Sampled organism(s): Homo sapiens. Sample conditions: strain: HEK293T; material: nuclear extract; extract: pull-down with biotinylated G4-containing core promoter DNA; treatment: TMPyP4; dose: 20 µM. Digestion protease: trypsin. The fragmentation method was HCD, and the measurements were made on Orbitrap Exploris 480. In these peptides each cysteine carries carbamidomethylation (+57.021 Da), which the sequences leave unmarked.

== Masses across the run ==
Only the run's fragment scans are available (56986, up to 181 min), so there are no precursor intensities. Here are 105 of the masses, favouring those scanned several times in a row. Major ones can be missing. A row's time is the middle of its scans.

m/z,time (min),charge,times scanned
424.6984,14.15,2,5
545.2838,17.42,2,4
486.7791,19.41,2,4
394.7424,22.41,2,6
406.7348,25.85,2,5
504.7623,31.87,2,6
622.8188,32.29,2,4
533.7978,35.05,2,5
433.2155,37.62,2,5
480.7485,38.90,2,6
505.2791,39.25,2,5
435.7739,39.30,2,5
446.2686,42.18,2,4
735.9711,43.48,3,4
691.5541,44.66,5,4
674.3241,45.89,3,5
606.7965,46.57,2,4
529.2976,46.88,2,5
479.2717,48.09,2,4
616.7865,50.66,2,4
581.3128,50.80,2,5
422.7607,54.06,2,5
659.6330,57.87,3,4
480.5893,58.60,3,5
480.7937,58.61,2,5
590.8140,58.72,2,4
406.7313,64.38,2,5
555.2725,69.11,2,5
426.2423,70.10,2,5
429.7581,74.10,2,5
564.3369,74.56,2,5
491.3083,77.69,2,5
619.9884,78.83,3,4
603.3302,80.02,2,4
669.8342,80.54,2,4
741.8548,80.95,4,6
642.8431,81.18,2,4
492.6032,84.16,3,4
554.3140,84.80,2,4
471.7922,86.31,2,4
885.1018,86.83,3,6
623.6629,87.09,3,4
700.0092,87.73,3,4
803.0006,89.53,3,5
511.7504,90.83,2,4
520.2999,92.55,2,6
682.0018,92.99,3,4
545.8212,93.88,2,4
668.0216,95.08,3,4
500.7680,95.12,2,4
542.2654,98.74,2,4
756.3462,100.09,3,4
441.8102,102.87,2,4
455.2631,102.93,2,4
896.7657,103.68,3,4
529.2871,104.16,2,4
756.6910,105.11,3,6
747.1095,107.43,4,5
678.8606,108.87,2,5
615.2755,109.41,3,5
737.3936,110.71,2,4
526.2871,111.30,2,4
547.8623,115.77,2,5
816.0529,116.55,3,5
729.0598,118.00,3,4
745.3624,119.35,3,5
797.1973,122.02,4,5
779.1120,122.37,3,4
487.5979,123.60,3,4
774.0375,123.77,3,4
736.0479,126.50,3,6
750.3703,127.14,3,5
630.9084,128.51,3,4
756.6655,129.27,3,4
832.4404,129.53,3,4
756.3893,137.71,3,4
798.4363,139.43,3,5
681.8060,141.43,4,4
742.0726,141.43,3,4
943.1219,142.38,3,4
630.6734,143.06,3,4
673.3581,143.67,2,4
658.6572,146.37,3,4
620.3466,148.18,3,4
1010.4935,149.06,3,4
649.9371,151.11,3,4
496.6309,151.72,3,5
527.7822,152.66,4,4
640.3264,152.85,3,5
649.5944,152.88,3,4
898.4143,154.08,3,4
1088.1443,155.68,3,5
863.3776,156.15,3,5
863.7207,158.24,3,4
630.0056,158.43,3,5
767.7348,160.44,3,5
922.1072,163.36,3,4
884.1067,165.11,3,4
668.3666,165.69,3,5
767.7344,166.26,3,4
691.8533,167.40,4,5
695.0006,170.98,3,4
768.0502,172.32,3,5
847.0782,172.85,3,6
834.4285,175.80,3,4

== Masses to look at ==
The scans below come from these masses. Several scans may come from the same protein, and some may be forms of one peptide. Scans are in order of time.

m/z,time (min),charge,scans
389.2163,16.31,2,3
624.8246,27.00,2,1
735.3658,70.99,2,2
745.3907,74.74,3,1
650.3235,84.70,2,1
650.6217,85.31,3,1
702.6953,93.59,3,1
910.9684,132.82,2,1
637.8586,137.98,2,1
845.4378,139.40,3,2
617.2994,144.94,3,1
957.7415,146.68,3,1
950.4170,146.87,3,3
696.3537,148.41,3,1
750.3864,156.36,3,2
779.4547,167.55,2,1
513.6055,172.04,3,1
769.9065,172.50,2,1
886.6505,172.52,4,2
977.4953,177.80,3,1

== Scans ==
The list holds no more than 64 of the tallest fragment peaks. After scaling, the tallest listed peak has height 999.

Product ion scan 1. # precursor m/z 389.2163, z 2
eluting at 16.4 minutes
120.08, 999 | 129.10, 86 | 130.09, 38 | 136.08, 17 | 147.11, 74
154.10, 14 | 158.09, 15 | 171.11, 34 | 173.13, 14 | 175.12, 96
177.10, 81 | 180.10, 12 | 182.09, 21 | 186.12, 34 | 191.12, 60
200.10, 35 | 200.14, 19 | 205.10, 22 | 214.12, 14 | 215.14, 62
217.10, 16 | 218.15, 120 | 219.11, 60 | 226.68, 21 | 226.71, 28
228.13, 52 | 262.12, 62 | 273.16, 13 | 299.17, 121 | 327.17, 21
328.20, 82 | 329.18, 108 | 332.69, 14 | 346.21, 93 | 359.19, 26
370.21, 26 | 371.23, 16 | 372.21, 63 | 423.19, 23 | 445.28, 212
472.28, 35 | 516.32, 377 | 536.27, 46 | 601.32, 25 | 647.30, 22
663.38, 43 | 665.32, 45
Proposed sequence: GGFAVQAK (prob. 0.99)
From: Ribosome biogenesis protein BRX1 homolog (BRIX1, Q8TDN6)
Peak identities:
* 147.11 = y1+
* 218.15 = y2+
* 346.21 = y3+
* 445.28 = y4+
* 516.32 = y5+
* 663.38 = y6+
* 262.12 = b3+
* 129.10 = y1-H2O+
* 130.09 = y1-NH3+
* 200.14 = y2-H2O+
* 328.20 = y3-H2O+
* 329.18 = y3-NH3+
* 171.11 = internal AV
* 177.10 = internal GF-CO
* 191.12 = internal FA-CO
* 200.10 = internal QA
* 205.10 = internal GF
* 219.11 = internal FA
* 228.13 = internal VQ
* 299.17 = internal AVQ
* 370.21 = internal AVQA
* 120.08 = F immonium

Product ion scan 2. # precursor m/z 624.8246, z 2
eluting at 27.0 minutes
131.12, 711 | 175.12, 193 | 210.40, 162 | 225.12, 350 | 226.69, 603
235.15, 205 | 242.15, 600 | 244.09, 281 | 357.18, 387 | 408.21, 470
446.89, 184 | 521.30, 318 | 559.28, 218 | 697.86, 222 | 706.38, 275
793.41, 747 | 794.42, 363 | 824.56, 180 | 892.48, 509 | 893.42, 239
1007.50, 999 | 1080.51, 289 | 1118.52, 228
Proposed sequence: LQDVSGQLSSSK (prob. 0.99)
From: Bromodomain-containing protein 3 (BRD3, Q15059)
Peak identities:
* 408.21 = y4+
* 521.30 = y5+
* 706.38 = y7+
* 793.41 = y8+
* 892.48 = y9+
* 1007.50 = y10+
* 242.15 = b2+
* 357.18 = b3+
* 1118.52 = y11-NH3+
* 559.28 = y11-H2O++
* 225.12 = b2-NH3+
* 244.09 = internal QD

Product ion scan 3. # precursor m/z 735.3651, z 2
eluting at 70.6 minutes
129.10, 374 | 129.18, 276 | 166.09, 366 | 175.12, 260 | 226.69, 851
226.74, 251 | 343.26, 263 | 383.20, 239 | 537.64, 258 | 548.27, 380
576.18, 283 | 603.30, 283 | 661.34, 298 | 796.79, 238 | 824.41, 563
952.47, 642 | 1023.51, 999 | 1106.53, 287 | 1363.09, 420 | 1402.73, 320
Proposed sequence: LSVM[Oxidation]AQYLCNVR (prob. 0.99)
From: Dimethyladenosine transferase 1, mitochondrial (TFB1M, Q8WVM0)
Peak identities:
* 175.12 = y1+
* 548.27 = y4+
* 661.34 = y5+
* 824.41 = y6+
* 952.47 = y7+
* 1023.51 = y8+

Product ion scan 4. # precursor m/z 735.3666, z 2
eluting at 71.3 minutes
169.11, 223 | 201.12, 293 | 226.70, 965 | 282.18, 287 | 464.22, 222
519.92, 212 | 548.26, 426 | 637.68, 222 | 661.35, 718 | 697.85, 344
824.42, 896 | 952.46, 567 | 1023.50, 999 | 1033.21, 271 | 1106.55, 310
Same precursor as scan 3. Recurring here: scan 3's y4+, y5+, y6+, y7+ and y8+.
Proposed sequence: LSVM[Oxidation]AQYLCNVR (prob. 0.99)
From: Dimethyladenosine transferase 1, mitochondrial (TFB1M, Q8WVM0)
Peak identities:
* 548.26 = y4+
* 661.35 = y5+
* 824.42 = y6+
* 952.46 = y7+
* 1023.50 = y8+
* 201.12 = b2+
* 1106.55 = y9-CH4SO+
* 282.18 = b3-H2O+

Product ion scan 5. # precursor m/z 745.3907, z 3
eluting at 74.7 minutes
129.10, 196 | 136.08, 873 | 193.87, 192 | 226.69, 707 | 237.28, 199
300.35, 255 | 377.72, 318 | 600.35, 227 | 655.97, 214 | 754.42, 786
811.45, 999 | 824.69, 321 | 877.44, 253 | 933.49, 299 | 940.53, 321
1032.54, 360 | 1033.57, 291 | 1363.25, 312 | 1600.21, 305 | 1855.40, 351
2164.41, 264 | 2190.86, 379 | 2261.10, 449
Proposed sequence: KAGNLTNAYVYEVGPGPGGITR (prob. 0.60)
From: Dimethyladenosine transferase 1, mitochondrial (TFB1M, Q8WVM0), if the peptide is right
Peak identities:
* 600.35 = y6+
* 754.42 = y8+
* 377.72 = y8++
* 811.45 = y9+
* 933.49 = b9+
* 1032.54 = b10+
* 136.08 = Y immonium

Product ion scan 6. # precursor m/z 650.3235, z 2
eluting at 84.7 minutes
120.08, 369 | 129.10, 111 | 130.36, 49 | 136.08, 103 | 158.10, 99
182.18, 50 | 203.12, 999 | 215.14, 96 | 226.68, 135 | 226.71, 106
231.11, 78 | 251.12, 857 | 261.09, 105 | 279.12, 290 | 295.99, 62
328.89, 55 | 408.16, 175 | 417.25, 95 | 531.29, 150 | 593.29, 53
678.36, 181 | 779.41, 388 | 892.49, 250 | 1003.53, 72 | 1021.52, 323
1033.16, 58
Proposed sequence: FMELTFNQAAK (prob. 0.99)
From: DnaJ homolog subfamily A member 3, mitochondrial (DNAJA3, Q96EY1)
Peak identities:
* 417.25 = y4+
* 531.29 = y5+
* 678.36 = y6+
* 779.41 = y7+
* 892.49 = y8+
* 1021.52 = y9+
* 279.12 = b2+
* 408.16 = b3+
* 129.10 = y1-H2O+
* 1003.53 = y9-H2O+
* 251.12 = a2+
* 215.14 = internal LT
* 261.09 = internal ME
* 120.08 = F immonium

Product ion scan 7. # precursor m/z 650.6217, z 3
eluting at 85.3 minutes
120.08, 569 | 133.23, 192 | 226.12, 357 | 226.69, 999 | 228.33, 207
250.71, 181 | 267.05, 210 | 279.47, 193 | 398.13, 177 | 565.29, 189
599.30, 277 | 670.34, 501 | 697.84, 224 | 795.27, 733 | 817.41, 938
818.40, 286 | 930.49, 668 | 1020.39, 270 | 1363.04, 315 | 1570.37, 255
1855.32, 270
Proposed sequence: KM[Oxidation]CDEDPQLFAYNFR (prob. 0.90)
From: Dimethyladenosine transferase 1, mitochondrial (TFB1M, Q8WVM0)
Peak identities:
* 599.30 = y4+
* 670.34 = y5+
* 817.41 = y6+
* 930.49 = y7+
* 795.27 = b6+
* 398.13 = b6++
* 1020.39 = b8+
* 226.12 = internal PQ
* 120.08 = F immonium

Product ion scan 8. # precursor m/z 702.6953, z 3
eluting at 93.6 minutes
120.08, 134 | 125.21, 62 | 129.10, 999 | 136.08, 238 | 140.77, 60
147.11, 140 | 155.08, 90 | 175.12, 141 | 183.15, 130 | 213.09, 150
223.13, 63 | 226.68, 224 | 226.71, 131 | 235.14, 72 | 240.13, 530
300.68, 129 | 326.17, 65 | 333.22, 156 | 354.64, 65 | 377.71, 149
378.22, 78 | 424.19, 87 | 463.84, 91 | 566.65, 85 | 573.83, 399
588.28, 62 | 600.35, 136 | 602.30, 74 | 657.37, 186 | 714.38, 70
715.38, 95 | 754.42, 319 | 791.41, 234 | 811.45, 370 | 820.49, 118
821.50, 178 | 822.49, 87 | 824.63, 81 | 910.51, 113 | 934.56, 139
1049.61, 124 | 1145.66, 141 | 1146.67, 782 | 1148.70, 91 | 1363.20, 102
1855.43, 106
Proposed sequence: AGNLTNAYVYEVGPGPGGITR (prob. 0.90)
From: Dimethyladenosine transferase 1, mitochondrial (TFB1M, Q8WVM0)
Peak identities:
* 175.12 = y1+
* 600.35 = y6+
* 300.68 = y6++
* 657.37 = y7+
* 754.42 = y8+
* 377.71 = y8++
* 811.45 = y9+
* 910.51 = y10+
* 136.08 = Y immonium

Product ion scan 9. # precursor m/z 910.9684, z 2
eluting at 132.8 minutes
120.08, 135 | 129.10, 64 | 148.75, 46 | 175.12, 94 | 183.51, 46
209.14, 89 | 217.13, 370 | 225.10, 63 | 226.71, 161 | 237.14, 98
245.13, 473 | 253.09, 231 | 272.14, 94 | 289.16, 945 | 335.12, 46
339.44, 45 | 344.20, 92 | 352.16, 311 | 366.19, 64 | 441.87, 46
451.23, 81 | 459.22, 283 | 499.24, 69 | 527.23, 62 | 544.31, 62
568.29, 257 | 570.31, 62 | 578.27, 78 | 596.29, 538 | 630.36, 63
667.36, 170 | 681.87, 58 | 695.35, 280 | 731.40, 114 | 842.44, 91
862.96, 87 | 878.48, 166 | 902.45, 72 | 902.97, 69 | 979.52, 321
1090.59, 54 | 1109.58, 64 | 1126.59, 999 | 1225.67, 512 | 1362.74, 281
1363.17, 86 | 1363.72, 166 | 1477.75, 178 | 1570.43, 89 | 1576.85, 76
Proposed sequence: PFVDHVFTFTILDNR (prob. 0.99)
From: Ribosome biogenesis protein BRX1 homolog (BRIX1, Q8TDN6)
Peak identities:
* 175.12 = y1+
* 289.16 = y2+
* 630.36 = y5+
* 731.40 = y6+
* 878.48 = y7+
* 979.52 = y8+
* 1126.59 = y9+
* 1225.67 = y10+
* 1362.74 = y11+
* 681.87 = y11++
* 1477.75 = y12+
* 245.13 = b2+
* 344.20 = b3+
* 459.22 = b4+
* 596.29 = b5+
* 695.35 = b6+
* 272.14 = y2-NH3+
* 1109.58 = y9-NH3+
* 578.27 = b5-H2O+
* 217.13 = a2+
* 568.29 = a5+
* 667.36 = a6+
* 902.45 = parent-NH3++
* 209.14 = internal HV-CO
* 225.10 = internal DH-CO
* 237.14 = internal HV
* 253.09 = internal DH
* 352.16 = internal VDH
* 499.24 = internal FVDH
* 120.08 = F immonium

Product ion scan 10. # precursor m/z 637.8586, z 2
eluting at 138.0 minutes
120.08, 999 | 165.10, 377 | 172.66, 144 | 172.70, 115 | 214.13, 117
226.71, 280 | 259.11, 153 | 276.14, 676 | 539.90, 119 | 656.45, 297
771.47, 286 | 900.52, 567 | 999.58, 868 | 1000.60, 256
Proposed sequence: FQVEDALALIR (prob. 0.90)
From: RNA-binding protein PNO1 (PNO1, Q9NRX1)
Peak identities:
* 656.45 = y6+
* 771.47 = y7+
* 900.52 = y8+
* 999.58 = y9+
* 276.14 = b2+
* 259.11 = b2-NH3+
* 120.08 = F immonium

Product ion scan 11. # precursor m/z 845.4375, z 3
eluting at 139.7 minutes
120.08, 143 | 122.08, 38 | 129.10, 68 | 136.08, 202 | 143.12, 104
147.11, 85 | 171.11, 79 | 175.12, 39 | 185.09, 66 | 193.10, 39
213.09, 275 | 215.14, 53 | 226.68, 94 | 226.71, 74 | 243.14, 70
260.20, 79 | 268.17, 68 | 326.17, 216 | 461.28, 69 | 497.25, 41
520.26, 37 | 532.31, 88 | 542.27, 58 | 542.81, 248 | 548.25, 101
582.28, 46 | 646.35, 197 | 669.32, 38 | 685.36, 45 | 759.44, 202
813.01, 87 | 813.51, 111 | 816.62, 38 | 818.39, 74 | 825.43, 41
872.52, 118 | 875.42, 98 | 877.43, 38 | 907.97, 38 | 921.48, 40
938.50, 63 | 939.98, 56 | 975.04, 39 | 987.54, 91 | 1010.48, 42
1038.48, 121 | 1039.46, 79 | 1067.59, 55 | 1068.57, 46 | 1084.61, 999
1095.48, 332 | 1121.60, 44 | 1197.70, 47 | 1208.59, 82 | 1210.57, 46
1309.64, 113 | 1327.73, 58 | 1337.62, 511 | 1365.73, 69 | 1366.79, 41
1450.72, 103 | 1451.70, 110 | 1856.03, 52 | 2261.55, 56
Proposed sequence: ERQQFEGYGLEIPDILNASNLK (prob. 0.99)
From: Translation machinery-associated protein 16 (TMA16, Q96EY4)
Peak identities:
* 147.11 = y1+
* 260.20 = y2+
* 461.28 = y4+
* 532.31 = y5+
* 646.35 = y6+
* 759.44 = y7+
* 872.52 = y8+
* 987.54 = y9+
* 1084.61 = y10+
* 542.81 = y10++
* 1197.70 = y11+
* 542.27 = b4+
* 818.39 = b6+
* 875.42 = b7+
* 1038.48 = b8+
* 1095.48 = b9+
* 548.25 = b9++
* 1208.59 = b10+
* 1337.62 = b11+
* 669.32 = b11++
* 1450.72 = b12+
* 129.10 = y1-H2O+
* 1067.59 = y10-NH3+
* 1010.48 = a8+
* 143.12 = internal GL-CO
* 171.11 = internal GL
* 185.09 = internal PD-CO
* 213.09 = internal PD
* 215.14 = internal LE-CO
* 243.14 = internal LE
* 326.17 = internal IPD
* 120.08 = F immonium
* 136.08 = Y immonium

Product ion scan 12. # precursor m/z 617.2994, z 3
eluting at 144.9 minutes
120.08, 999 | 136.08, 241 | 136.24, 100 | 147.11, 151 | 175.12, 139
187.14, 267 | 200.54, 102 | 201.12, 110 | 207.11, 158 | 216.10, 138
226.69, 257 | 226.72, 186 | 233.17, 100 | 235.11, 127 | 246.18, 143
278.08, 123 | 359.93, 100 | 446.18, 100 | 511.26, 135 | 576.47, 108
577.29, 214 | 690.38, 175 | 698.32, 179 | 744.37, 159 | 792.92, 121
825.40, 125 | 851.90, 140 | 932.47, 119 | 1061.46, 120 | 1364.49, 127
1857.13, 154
Proposed sequence: FSQLAEAYEVLSDEVK plus a sodium ion in place of a proton (+21.982 Da), site not determined (prob. 0.90)
From: DnaJ homolog subfamily A member 3, mitochondrial (DNAJA3, Q96EY1)
Peak identities:
* 147.11 = y1+
* 246.18 = y2+
* 577.29 = y5+
* 690.38 = y6+
* 744.37 = y13++
* 851.90 = y15++
* 235.11 = b2+
* 698.32 = b6+
* 1061.46 = b9+
* 207.11 = a2+
* 201.12 = internal LS
* 216.10 = internal SQ
* 120.08 = F immonium
* 136.08 = Y immonium

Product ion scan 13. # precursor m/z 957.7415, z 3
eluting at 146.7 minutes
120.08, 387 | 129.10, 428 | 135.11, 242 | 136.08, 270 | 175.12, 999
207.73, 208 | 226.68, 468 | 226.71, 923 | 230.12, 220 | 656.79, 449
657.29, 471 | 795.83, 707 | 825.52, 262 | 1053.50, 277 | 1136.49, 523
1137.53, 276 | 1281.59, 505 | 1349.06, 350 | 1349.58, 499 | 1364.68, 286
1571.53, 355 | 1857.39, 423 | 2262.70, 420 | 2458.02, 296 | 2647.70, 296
Proposed sequence: AASAIYSGYIFDYDYYRDDFYDR with a sodium ion in place of a proton (+21.982 Da) (unlocalised) (prob. 0.40)
From: RNA-binding protein Raly (RALY, Q9UKM9), if the peptide is right
Peak identities:
* 175.12 = y1+
* 656.79 = y9++
* 795.83 = y11++
* 2458.02 = y18+
* 230.12 = b3+
* 1281.59 = b12+
* 1136.49 = b19++
* 1349.06 = b22++
* 120.08 = F immonium
* 136.08 = Y immonium
* 657.29 = y9++ isotope

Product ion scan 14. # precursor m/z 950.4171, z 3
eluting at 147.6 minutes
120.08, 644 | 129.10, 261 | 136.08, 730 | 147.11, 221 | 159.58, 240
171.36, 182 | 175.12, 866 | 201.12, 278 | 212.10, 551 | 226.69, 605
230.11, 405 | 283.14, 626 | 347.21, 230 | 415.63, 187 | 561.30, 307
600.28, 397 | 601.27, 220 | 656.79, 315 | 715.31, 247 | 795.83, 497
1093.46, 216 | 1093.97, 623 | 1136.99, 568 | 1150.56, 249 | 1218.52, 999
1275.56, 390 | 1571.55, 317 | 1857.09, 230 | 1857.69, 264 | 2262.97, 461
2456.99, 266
Proposed sequence: AASAIYSGYIFDYDYYRDDFYDR (prob. 0.90)
From: RNA-binding protein Raly (RALY, Q9UKM9)
Peak identities:
* 175.12 = y1+
* 600.28 = y4+
* 715.31 = y5+
* 656.79 = y9++
* 795.83 = y11++
* 1093.46 = y16++
* 1136.99 = y17++
* 1218.52 = y18++
* 230.11 = b3+
* 212.10 = b3-H2O+
* 283.14 = b4-H2O+
* 120.08 = F immonium
* 136.08 = Y immonium

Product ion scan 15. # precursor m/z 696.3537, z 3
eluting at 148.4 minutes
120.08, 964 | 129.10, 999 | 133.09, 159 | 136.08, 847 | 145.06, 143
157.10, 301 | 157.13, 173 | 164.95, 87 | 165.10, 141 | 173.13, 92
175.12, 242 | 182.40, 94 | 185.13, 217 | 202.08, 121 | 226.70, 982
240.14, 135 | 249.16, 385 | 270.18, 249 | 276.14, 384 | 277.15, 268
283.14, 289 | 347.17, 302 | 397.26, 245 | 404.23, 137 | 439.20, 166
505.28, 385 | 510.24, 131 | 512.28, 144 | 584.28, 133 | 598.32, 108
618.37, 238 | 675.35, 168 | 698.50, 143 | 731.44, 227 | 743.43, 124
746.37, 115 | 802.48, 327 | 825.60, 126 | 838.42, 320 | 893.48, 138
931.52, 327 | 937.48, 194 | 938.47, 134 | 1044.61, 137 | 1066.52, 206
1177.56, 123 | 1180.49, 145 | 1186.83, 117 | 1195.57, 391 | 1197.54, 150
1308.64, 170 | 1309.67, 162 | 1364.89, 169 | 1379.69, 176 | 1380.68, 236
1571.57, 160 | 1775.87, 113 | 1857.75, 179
Proposed sequence: GVIYFQAIEEVYYDHLK (prob. 0.99)
From: Pleckstrin homology-like domain family B member 2 (PHLDB2, Q86SQ0)
Peak identities:
* 397.26 = y3+
* 512.28 = y4+
* 675.35 = y5+
* 838.42 = y6+
* 937.48 = y7+
* 1066.52 = y8+
* 1195.57 = y9+
* 1308.64 = y10+
* 1379.69 = y11+
* 157.10 = b2+
* 270.18 = b3+
* 1177.56 = y9-H2O+
* 129.10 = a2+
* 347.17 = internal FQA
* 510.24 = internal YFQA
* 120.08 = F immonium
* 136.08 = Y immonium
Apparently also in the isolation window: SGGTEGLLAEKLEALITQTR (3+, m/z 696.38): b2+ 145.06, y1+ 175.12, b3+ 202.08, y3+ 404.23, y4+ 505.28, y6+ 731.44, y7+ 802.48, y8+ 931.52, y9+ 1044.61

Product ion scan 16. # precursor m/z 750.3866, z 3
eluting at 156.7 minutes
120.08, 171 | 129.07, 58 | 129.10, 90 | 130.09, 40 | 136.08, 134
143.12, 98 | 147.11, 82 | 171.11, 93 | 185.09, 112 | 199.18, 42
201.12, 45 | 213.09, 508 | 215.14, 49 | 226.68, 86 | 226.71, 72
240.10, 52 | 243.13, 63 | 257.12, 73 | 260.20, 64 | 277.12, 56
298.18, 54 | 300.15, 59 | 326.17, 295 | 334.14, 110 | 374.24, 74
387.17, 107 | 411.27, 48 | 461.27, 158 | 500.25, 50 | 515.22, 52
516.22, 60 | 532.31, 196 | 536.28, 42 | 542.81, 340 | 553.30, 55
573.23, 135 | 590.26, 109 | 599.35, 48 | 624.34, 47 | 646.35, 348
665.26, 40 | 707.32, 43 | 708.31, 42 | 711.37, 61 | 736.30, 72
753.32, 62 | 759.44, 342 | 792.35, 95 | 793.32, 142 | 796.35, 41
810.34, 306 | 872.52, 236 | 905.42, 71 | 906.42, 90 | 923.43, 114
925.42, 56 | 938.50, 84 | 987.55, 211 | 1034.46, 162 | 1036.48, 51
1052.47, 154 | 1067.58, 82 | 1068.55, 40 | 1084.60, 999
Against scan 11, the neutral mass is about 285.15 Da lighter. Shared peaks include scan 11's y4+, y5+, y6+, y7+, y8+, y9+, y10+ and y10++. Moved by the same mass: scan 11's b4+ to 257.12 (b2+ here), b7+ to 590.26 (b5+ here), b8+ to 753.32 (b6+ here), b9+ to 810.34 (b7+ here), b10+ to 923.43 (b8+ here).
Proposed sequence: QQFEGYGLEIPDILNASNLK (prob. 0.99)
From: Translation machinery-associated protein 16 (TMA16, Q96EY4)
Peak identities:
* 147.11 = y1+
* 260.20 = y2+
* 374.24 = y3+
* 461.27 = y4+
* 532.31 = y5+
* 646.35 = y6+
* 759.44 = y7+
* 872.52 = y8+
* 987.55 = y9+
* 1084.60 = y10+
* 542.81 = y10++
* 599.35 = y11++
* 257.12 = b2+
* 590.26 = b5+
* 753.32 = b6+
* 810.34 = b7+
* 923.43 = b8+
* 1052.47 = b9+
* 129.10 = y1-H2O+
* 130.09 = y1-NH3+
* 1067.58 = y10-NH3+
* 240.10 = b2-NH3+
* 387.17 = b3-NH3+
* 516.22 = b4-NH3+
* 573.23 = b5-NH3+
* 793.32 = b7-NH3+
* 905.42 = b8-H2O+
* 1034.46 = b9-H2O+
* 143.12 = internal GL-CO
* 171.11 = internal GL
* 185.09 = internal PD-CO
* 213.09 = internal PD
* 215.14 = internal LE-CO
* 243.13 = internal LE
* 277.12 = internal FE
* 300.15 = internal GLE
* 326.17 = internal IPD
* 334.14 = internal FEG
* 553.30 = internal PDILN
* 624.34 = internal PDILNA
* 120.08 = F immonium
* 136.08 = Y immonium

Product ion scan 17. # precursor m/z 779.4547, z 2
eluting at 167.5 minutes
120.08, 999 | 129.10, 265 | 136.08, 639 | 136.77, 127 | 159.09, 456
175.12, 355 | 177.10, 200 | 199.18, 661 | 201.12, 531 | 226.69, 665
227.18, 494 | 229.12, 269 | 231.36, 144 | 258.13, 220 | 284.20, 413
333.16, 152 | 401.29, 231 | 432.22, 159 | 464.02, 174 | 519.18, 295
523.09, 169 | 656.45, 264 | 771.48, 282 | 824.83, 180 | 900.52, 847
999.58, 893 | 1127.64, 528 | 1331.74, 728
Compared with scan 10, the neutral mass is about 283.19 Da heavier. The peaks in common include that scan's y6+, y7+, y8+ and y9+.
Proposed sequence: ILGFQVEDALALIR (prob. 0.99)
From: RNA-binding protein PNO1 (PNO1, Q9NRX1)
Peak identities:
* 175.12 = y1+
* 401.29 = y3+
* 656.45 = y6+
* 771.48 = y7+
* 900.52 = y8+
* 999.58 = y9+
* 1127.64 = y10+
* 1331.74 = y12+
* 227.18 = b2+
* 284.20 = b3+
* 199.18 = a2+
* 201.12 = internal VE-CO
* 229.12 = internal VE
* 333.16 = internal GFQ
* 432.22 = internal GFQV
* 120.08 = F immonium

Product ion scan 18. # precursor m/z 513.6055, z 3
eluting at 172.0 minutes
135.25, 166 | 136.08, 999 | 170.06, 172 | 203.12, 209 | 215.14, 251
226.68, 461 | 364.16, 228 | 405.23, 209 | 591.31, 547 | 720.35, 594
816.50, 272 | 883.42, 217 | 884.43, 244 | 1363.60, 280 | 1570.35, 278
Proposed sequence: LTLSQIYEWMVR (prob. 0.90)
From: Forkhead box protein O3 (FOXO3, O43524)
Peak identities:
* 405.23 = y3+
* 591.31 = y4+
* 720.35 = y5+
* 883.42 = y6+
* 215.14 = b2+
* 136.08 = Y immonium

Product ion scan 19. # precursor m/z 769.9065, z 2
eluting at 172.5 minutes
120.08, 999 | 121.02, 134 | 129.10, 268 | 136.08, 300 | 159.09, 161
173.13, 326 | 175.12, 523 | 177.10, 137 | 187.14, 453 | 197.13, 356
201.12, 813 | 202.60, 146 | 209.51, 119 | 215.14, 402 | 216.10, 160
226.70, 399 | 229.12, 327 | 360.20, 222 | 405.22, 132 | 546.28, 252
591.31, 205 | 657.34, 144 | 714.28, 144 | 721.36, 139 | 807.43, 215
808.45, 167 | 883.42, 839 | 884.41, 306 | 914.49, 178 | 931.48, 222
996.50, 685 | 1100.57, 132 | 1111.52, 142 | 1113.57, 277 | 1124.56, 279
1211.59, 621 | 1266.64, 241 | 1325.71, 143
Same neutral mass as scan 18, at another charge and at about the same time. Shared peaks include that scan's b2+, y4+ and y6+.
Proposed sequence: LTLSQIYEWMVR (prob. 0.99)
From: Forkhead box protein O3 (FOXO3, O43524)
Peak identities:
* 175.12 = y1+
* 591.31 = y4+
* 883.42 = y6+
* 996.50 = y7+
* 1124.56 = y8+
* 1211.59 = y9+
* 215.14 = b2+
* 197.13 = b2-H2O+
* 931.48 = b8-NH3+
* 187.14 = a2+
* 173.13 = internal LS-CO
* 201.12 = internal LS
* 216.10 = internal SQ
* 136.08 = Y immonium
* 159.09 = W immonium

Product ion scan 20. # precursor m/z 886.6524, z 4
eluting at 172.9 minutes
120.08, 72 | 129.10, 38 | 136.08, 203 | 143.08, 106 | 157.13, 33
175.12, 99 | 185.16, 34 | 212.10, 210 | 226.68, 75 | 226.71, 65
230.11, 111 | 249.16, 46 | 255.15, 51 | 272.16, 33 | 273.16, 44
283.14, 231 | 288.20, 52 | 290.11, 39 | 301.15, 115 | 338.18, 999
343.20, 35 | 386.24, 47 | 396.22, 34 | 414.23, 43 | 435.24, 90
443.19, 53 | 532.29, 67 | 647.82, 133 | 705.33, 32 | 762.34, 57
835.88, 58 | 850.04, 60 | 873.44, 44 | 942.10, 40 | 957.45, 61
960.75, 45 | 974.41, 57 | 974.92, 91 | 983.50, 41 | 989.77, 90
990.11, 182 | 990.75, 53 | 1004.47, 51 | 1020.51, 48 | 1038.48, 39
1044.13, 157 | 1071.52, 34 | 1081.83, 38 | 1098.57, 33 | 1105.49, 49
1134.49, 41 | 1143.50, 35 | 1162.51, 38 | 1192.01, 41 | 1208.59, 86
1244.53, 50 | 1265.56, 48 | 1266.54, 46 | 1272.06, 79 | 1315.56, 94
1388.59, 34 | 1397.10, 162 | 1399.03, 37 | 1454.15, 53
Proposed sequence: AASAIYSGYIFDYDYYRDDFYDRLFDYR (prob. 0.90)
From: RNA-binding protein Raly (RALY, Q9UKM9)
Peak identities:
* 175.12 = y1+
* 338.18 = y2+
* 435.24 = y6++
* 647.82 = y9++
* 705.33 = y10++
* 762.34 = y16+++
* 960.75 = y21+++
* 989.77 = y22+++
* 1044.13 = y23+++
* 1081.83 = y24+++
* 1105.49 = y25+++
* 143.08 = b2+
* 230.11 = b3+
* 301.15 = b4+
* 414.23 = b5+
* 1192.01 = y17-NH3++
* 1265.56 = y18-NH3++
* 212.10 = b3-H2O+
* 283.14 = b4-H2O+
* 396.22 = b5-H2O+
* 1272.06 = b21-NH3++
* 273.16 = a4+
* 386.24 = a5+
* 532.29 = internal DRLF
* 120.08 = F immonium
* 136.08 = Y immonium
* 990.11 = y22+++ isotope

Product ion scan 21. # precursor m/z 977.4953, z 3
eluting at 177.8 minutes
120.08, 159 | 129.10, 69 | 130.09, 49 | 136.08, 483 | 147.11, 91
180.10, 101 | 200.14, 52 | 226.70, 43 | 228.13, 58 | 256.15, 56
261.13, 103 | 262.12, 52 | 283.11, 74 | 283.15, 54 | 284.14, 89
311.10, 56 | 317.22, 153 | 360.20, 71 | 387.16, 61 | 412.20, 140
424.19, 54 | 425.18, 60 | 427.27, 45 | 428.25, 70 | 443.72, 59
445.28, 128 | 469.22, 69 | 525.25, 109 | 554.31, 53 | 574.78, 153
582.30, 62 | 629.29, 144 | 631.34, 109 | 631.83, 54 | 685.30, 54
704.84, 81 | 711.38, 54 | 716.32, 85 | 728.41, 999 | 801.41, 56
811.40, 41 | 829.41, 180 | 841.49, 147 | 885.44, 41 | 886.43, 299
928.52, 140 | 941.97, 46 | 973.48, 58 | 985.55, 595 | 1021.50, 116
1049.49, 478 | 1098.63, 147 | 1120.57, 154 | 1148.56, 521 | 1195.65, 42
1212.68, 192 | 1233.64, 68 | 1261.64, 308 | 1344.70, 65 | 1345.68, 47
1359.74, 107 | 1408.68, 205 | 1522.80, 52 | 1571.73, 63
Proposed sequence: RDDLESLGYVLM[Oxidation]YFNLGSLPWQGLK (prob. 0.99)
From: Casein kinase I isoform delta (CSNK1D, P48730) (or a close relative)
Peak identities:
* 147.11 = y1+
* 317.22 = y3+
* 445.28 = y4+
* 728.41 = y6+
* 841.49 = y7+
* 928.52 = y8+
* 985.55 = y9+
* 1098.63 = y10+
* 1212.68 = y11+
* 1359.74 = y12+
* 1522.80 = y13+
* 387.16 = b3+
* 629.29 = b5+
* 716.32 = b6+
* 829.41 = b7+
* 886.43 = b8+
* 443.72 = b8++
* 1049.49 = b9+
* 525.25 = b9++
* 1148.56 = b10+
* 574.78 = b10++
* 1261.64 = b11+
* 1408.68 = b12+
* 704.84 = b12++
* 1571.73 = b13+
* 129.10 = y1-H2O+
* 130.09 = y1-NH3+
* 427.27 = y4-H2O+
* 428.25 = y4-NH3+
* 711.38 = y6-NH3+
* 1195.65 = y11-NH3+
* 811.40 = b7-H2O+
* 801.41 = a7+
* 1021.50 = a9+
* 1120.57 = a10+
* 1233.64 = a11+
* 200.14 = internal NL-CO
* 228.13 = internal NL
* 256.15 = internal PW-CO
* 261.13 = internal LM[Oxidation]
* 262.12 = internal FN
* 284.14 = internal PW
* 360.20 = internal VLM[Oxidation]
* 412.20 = internal PWQ
* 424.19 = internal LM[Oxidation]Y
* 425.18 = internal YFN
* 469.22 = internal PWQG
* 582.30 = internal PWQGL
* 120.08 = F immonium
* 136.08 = Y immonium

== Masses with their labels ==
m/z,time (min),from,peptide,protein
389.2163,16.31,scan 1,GGFAVQAK,BRIX1
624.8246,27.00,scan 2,LQDVSGQLSSSK,BRD3
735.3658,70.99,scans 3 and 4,LSVM[Oxidation]AQYLCNVR,TFB1M
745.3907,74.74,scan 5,KAGNLTNAYVYEVGPGPGGITR (uncertain),"TFB1M, if the peptide is right"
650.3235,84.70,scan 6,FMELTFNQAAK,DNAJA3
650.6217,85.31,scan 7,KM[Oxidation]CDEDPQLFAYNFR,TFB1M
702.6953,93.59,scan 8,AGNLTNAYVYEVGPGPGGITR,TFB1M
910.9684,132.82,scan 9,PFVDHVFTFTILDNR,BRIX1
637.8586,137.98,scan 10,FQVEDALALIR,PNO1
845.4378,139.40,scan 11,ERQQFEGYGLEIPDILNASNLK,TMA16
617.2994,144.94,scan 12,FSQLAEAYEVLSDEVK with a sodium ion in place of a proton (+21.982 Da); the site is not settled,DNAJA3
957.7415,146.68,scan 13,AASAIYSGYIFDYDYYRDDFYDR + a sodium ion in place of a proton (+21.982 Da) (site open) (only a guess),"RALY, if the peptide is right"
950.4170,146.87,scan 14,AASAIYSGYIFDYDYYRDDFYDR,RALY
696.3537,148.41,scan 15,GVIYFQAIEEVYYDHLK,PHLDB2
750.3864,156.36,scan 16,QQFEGYGLEIPDILNASNLK,TMA16
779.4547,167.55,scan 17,ILGFQVEDALALIR,PNO1
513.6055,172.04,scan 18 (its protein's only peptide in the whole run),LTLSQIYEWMVR,FOXO3 (rests on one peptide)
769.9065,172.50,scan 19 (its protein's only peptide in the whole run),LTLSQIYEWMVR,FOXO3 (rests on one peptide)
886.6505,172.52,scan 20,AASAIYSGYIFDYDYYRDDFYDRLFDYR,RALY
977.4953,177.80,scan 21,RDDLESLGYVLM[Oxidation]YFNLGSLPWQGLK,CSNK1D (or a close relative)

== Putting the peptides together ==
- Scans 1 and 9: 2 peptides of Ribosome biogenesis protein BRX1 homolog (BRIX1, Q8TDN6). These scans cover residues 10-17 and 200-214 of its 353 residues.
- Scans 3, 4, 7 and 8: 3 peptides of Dimethyladenosine transferase 1, mitochondrial (TFB1M, Q8WVM0). These scans cover residues 51-71, 196-207 and 309-323 of its 346 residues. Scan 5 may belong here too.
- Scans 6 and 12: 2 peptides of DnaJ homolog subfamily A member 3, mitochondrial (DNAJA3, Q96EY1). These scans cover residues 135-150 and 212-222 of its 480 residues.
- Scans 10 and 17: 2 peptides of RNA-binding protein PNO1 (PNO1, Q9NRX1). These scans cover residues 141-154 of its 252 residues.
- Scans 11 and 16: 2 peptides of Translation machinery-associated protein 16 (TMA16, Q96EY4). These scans cover residues 120-141 of its 203 residues.
- Scans 14 and 20: 2 peptides of RNA-binding protein Raly (RALY, Q9UKM9). These scans cover residues 104-131 of its 306 residues. Scan 13 may belong here too.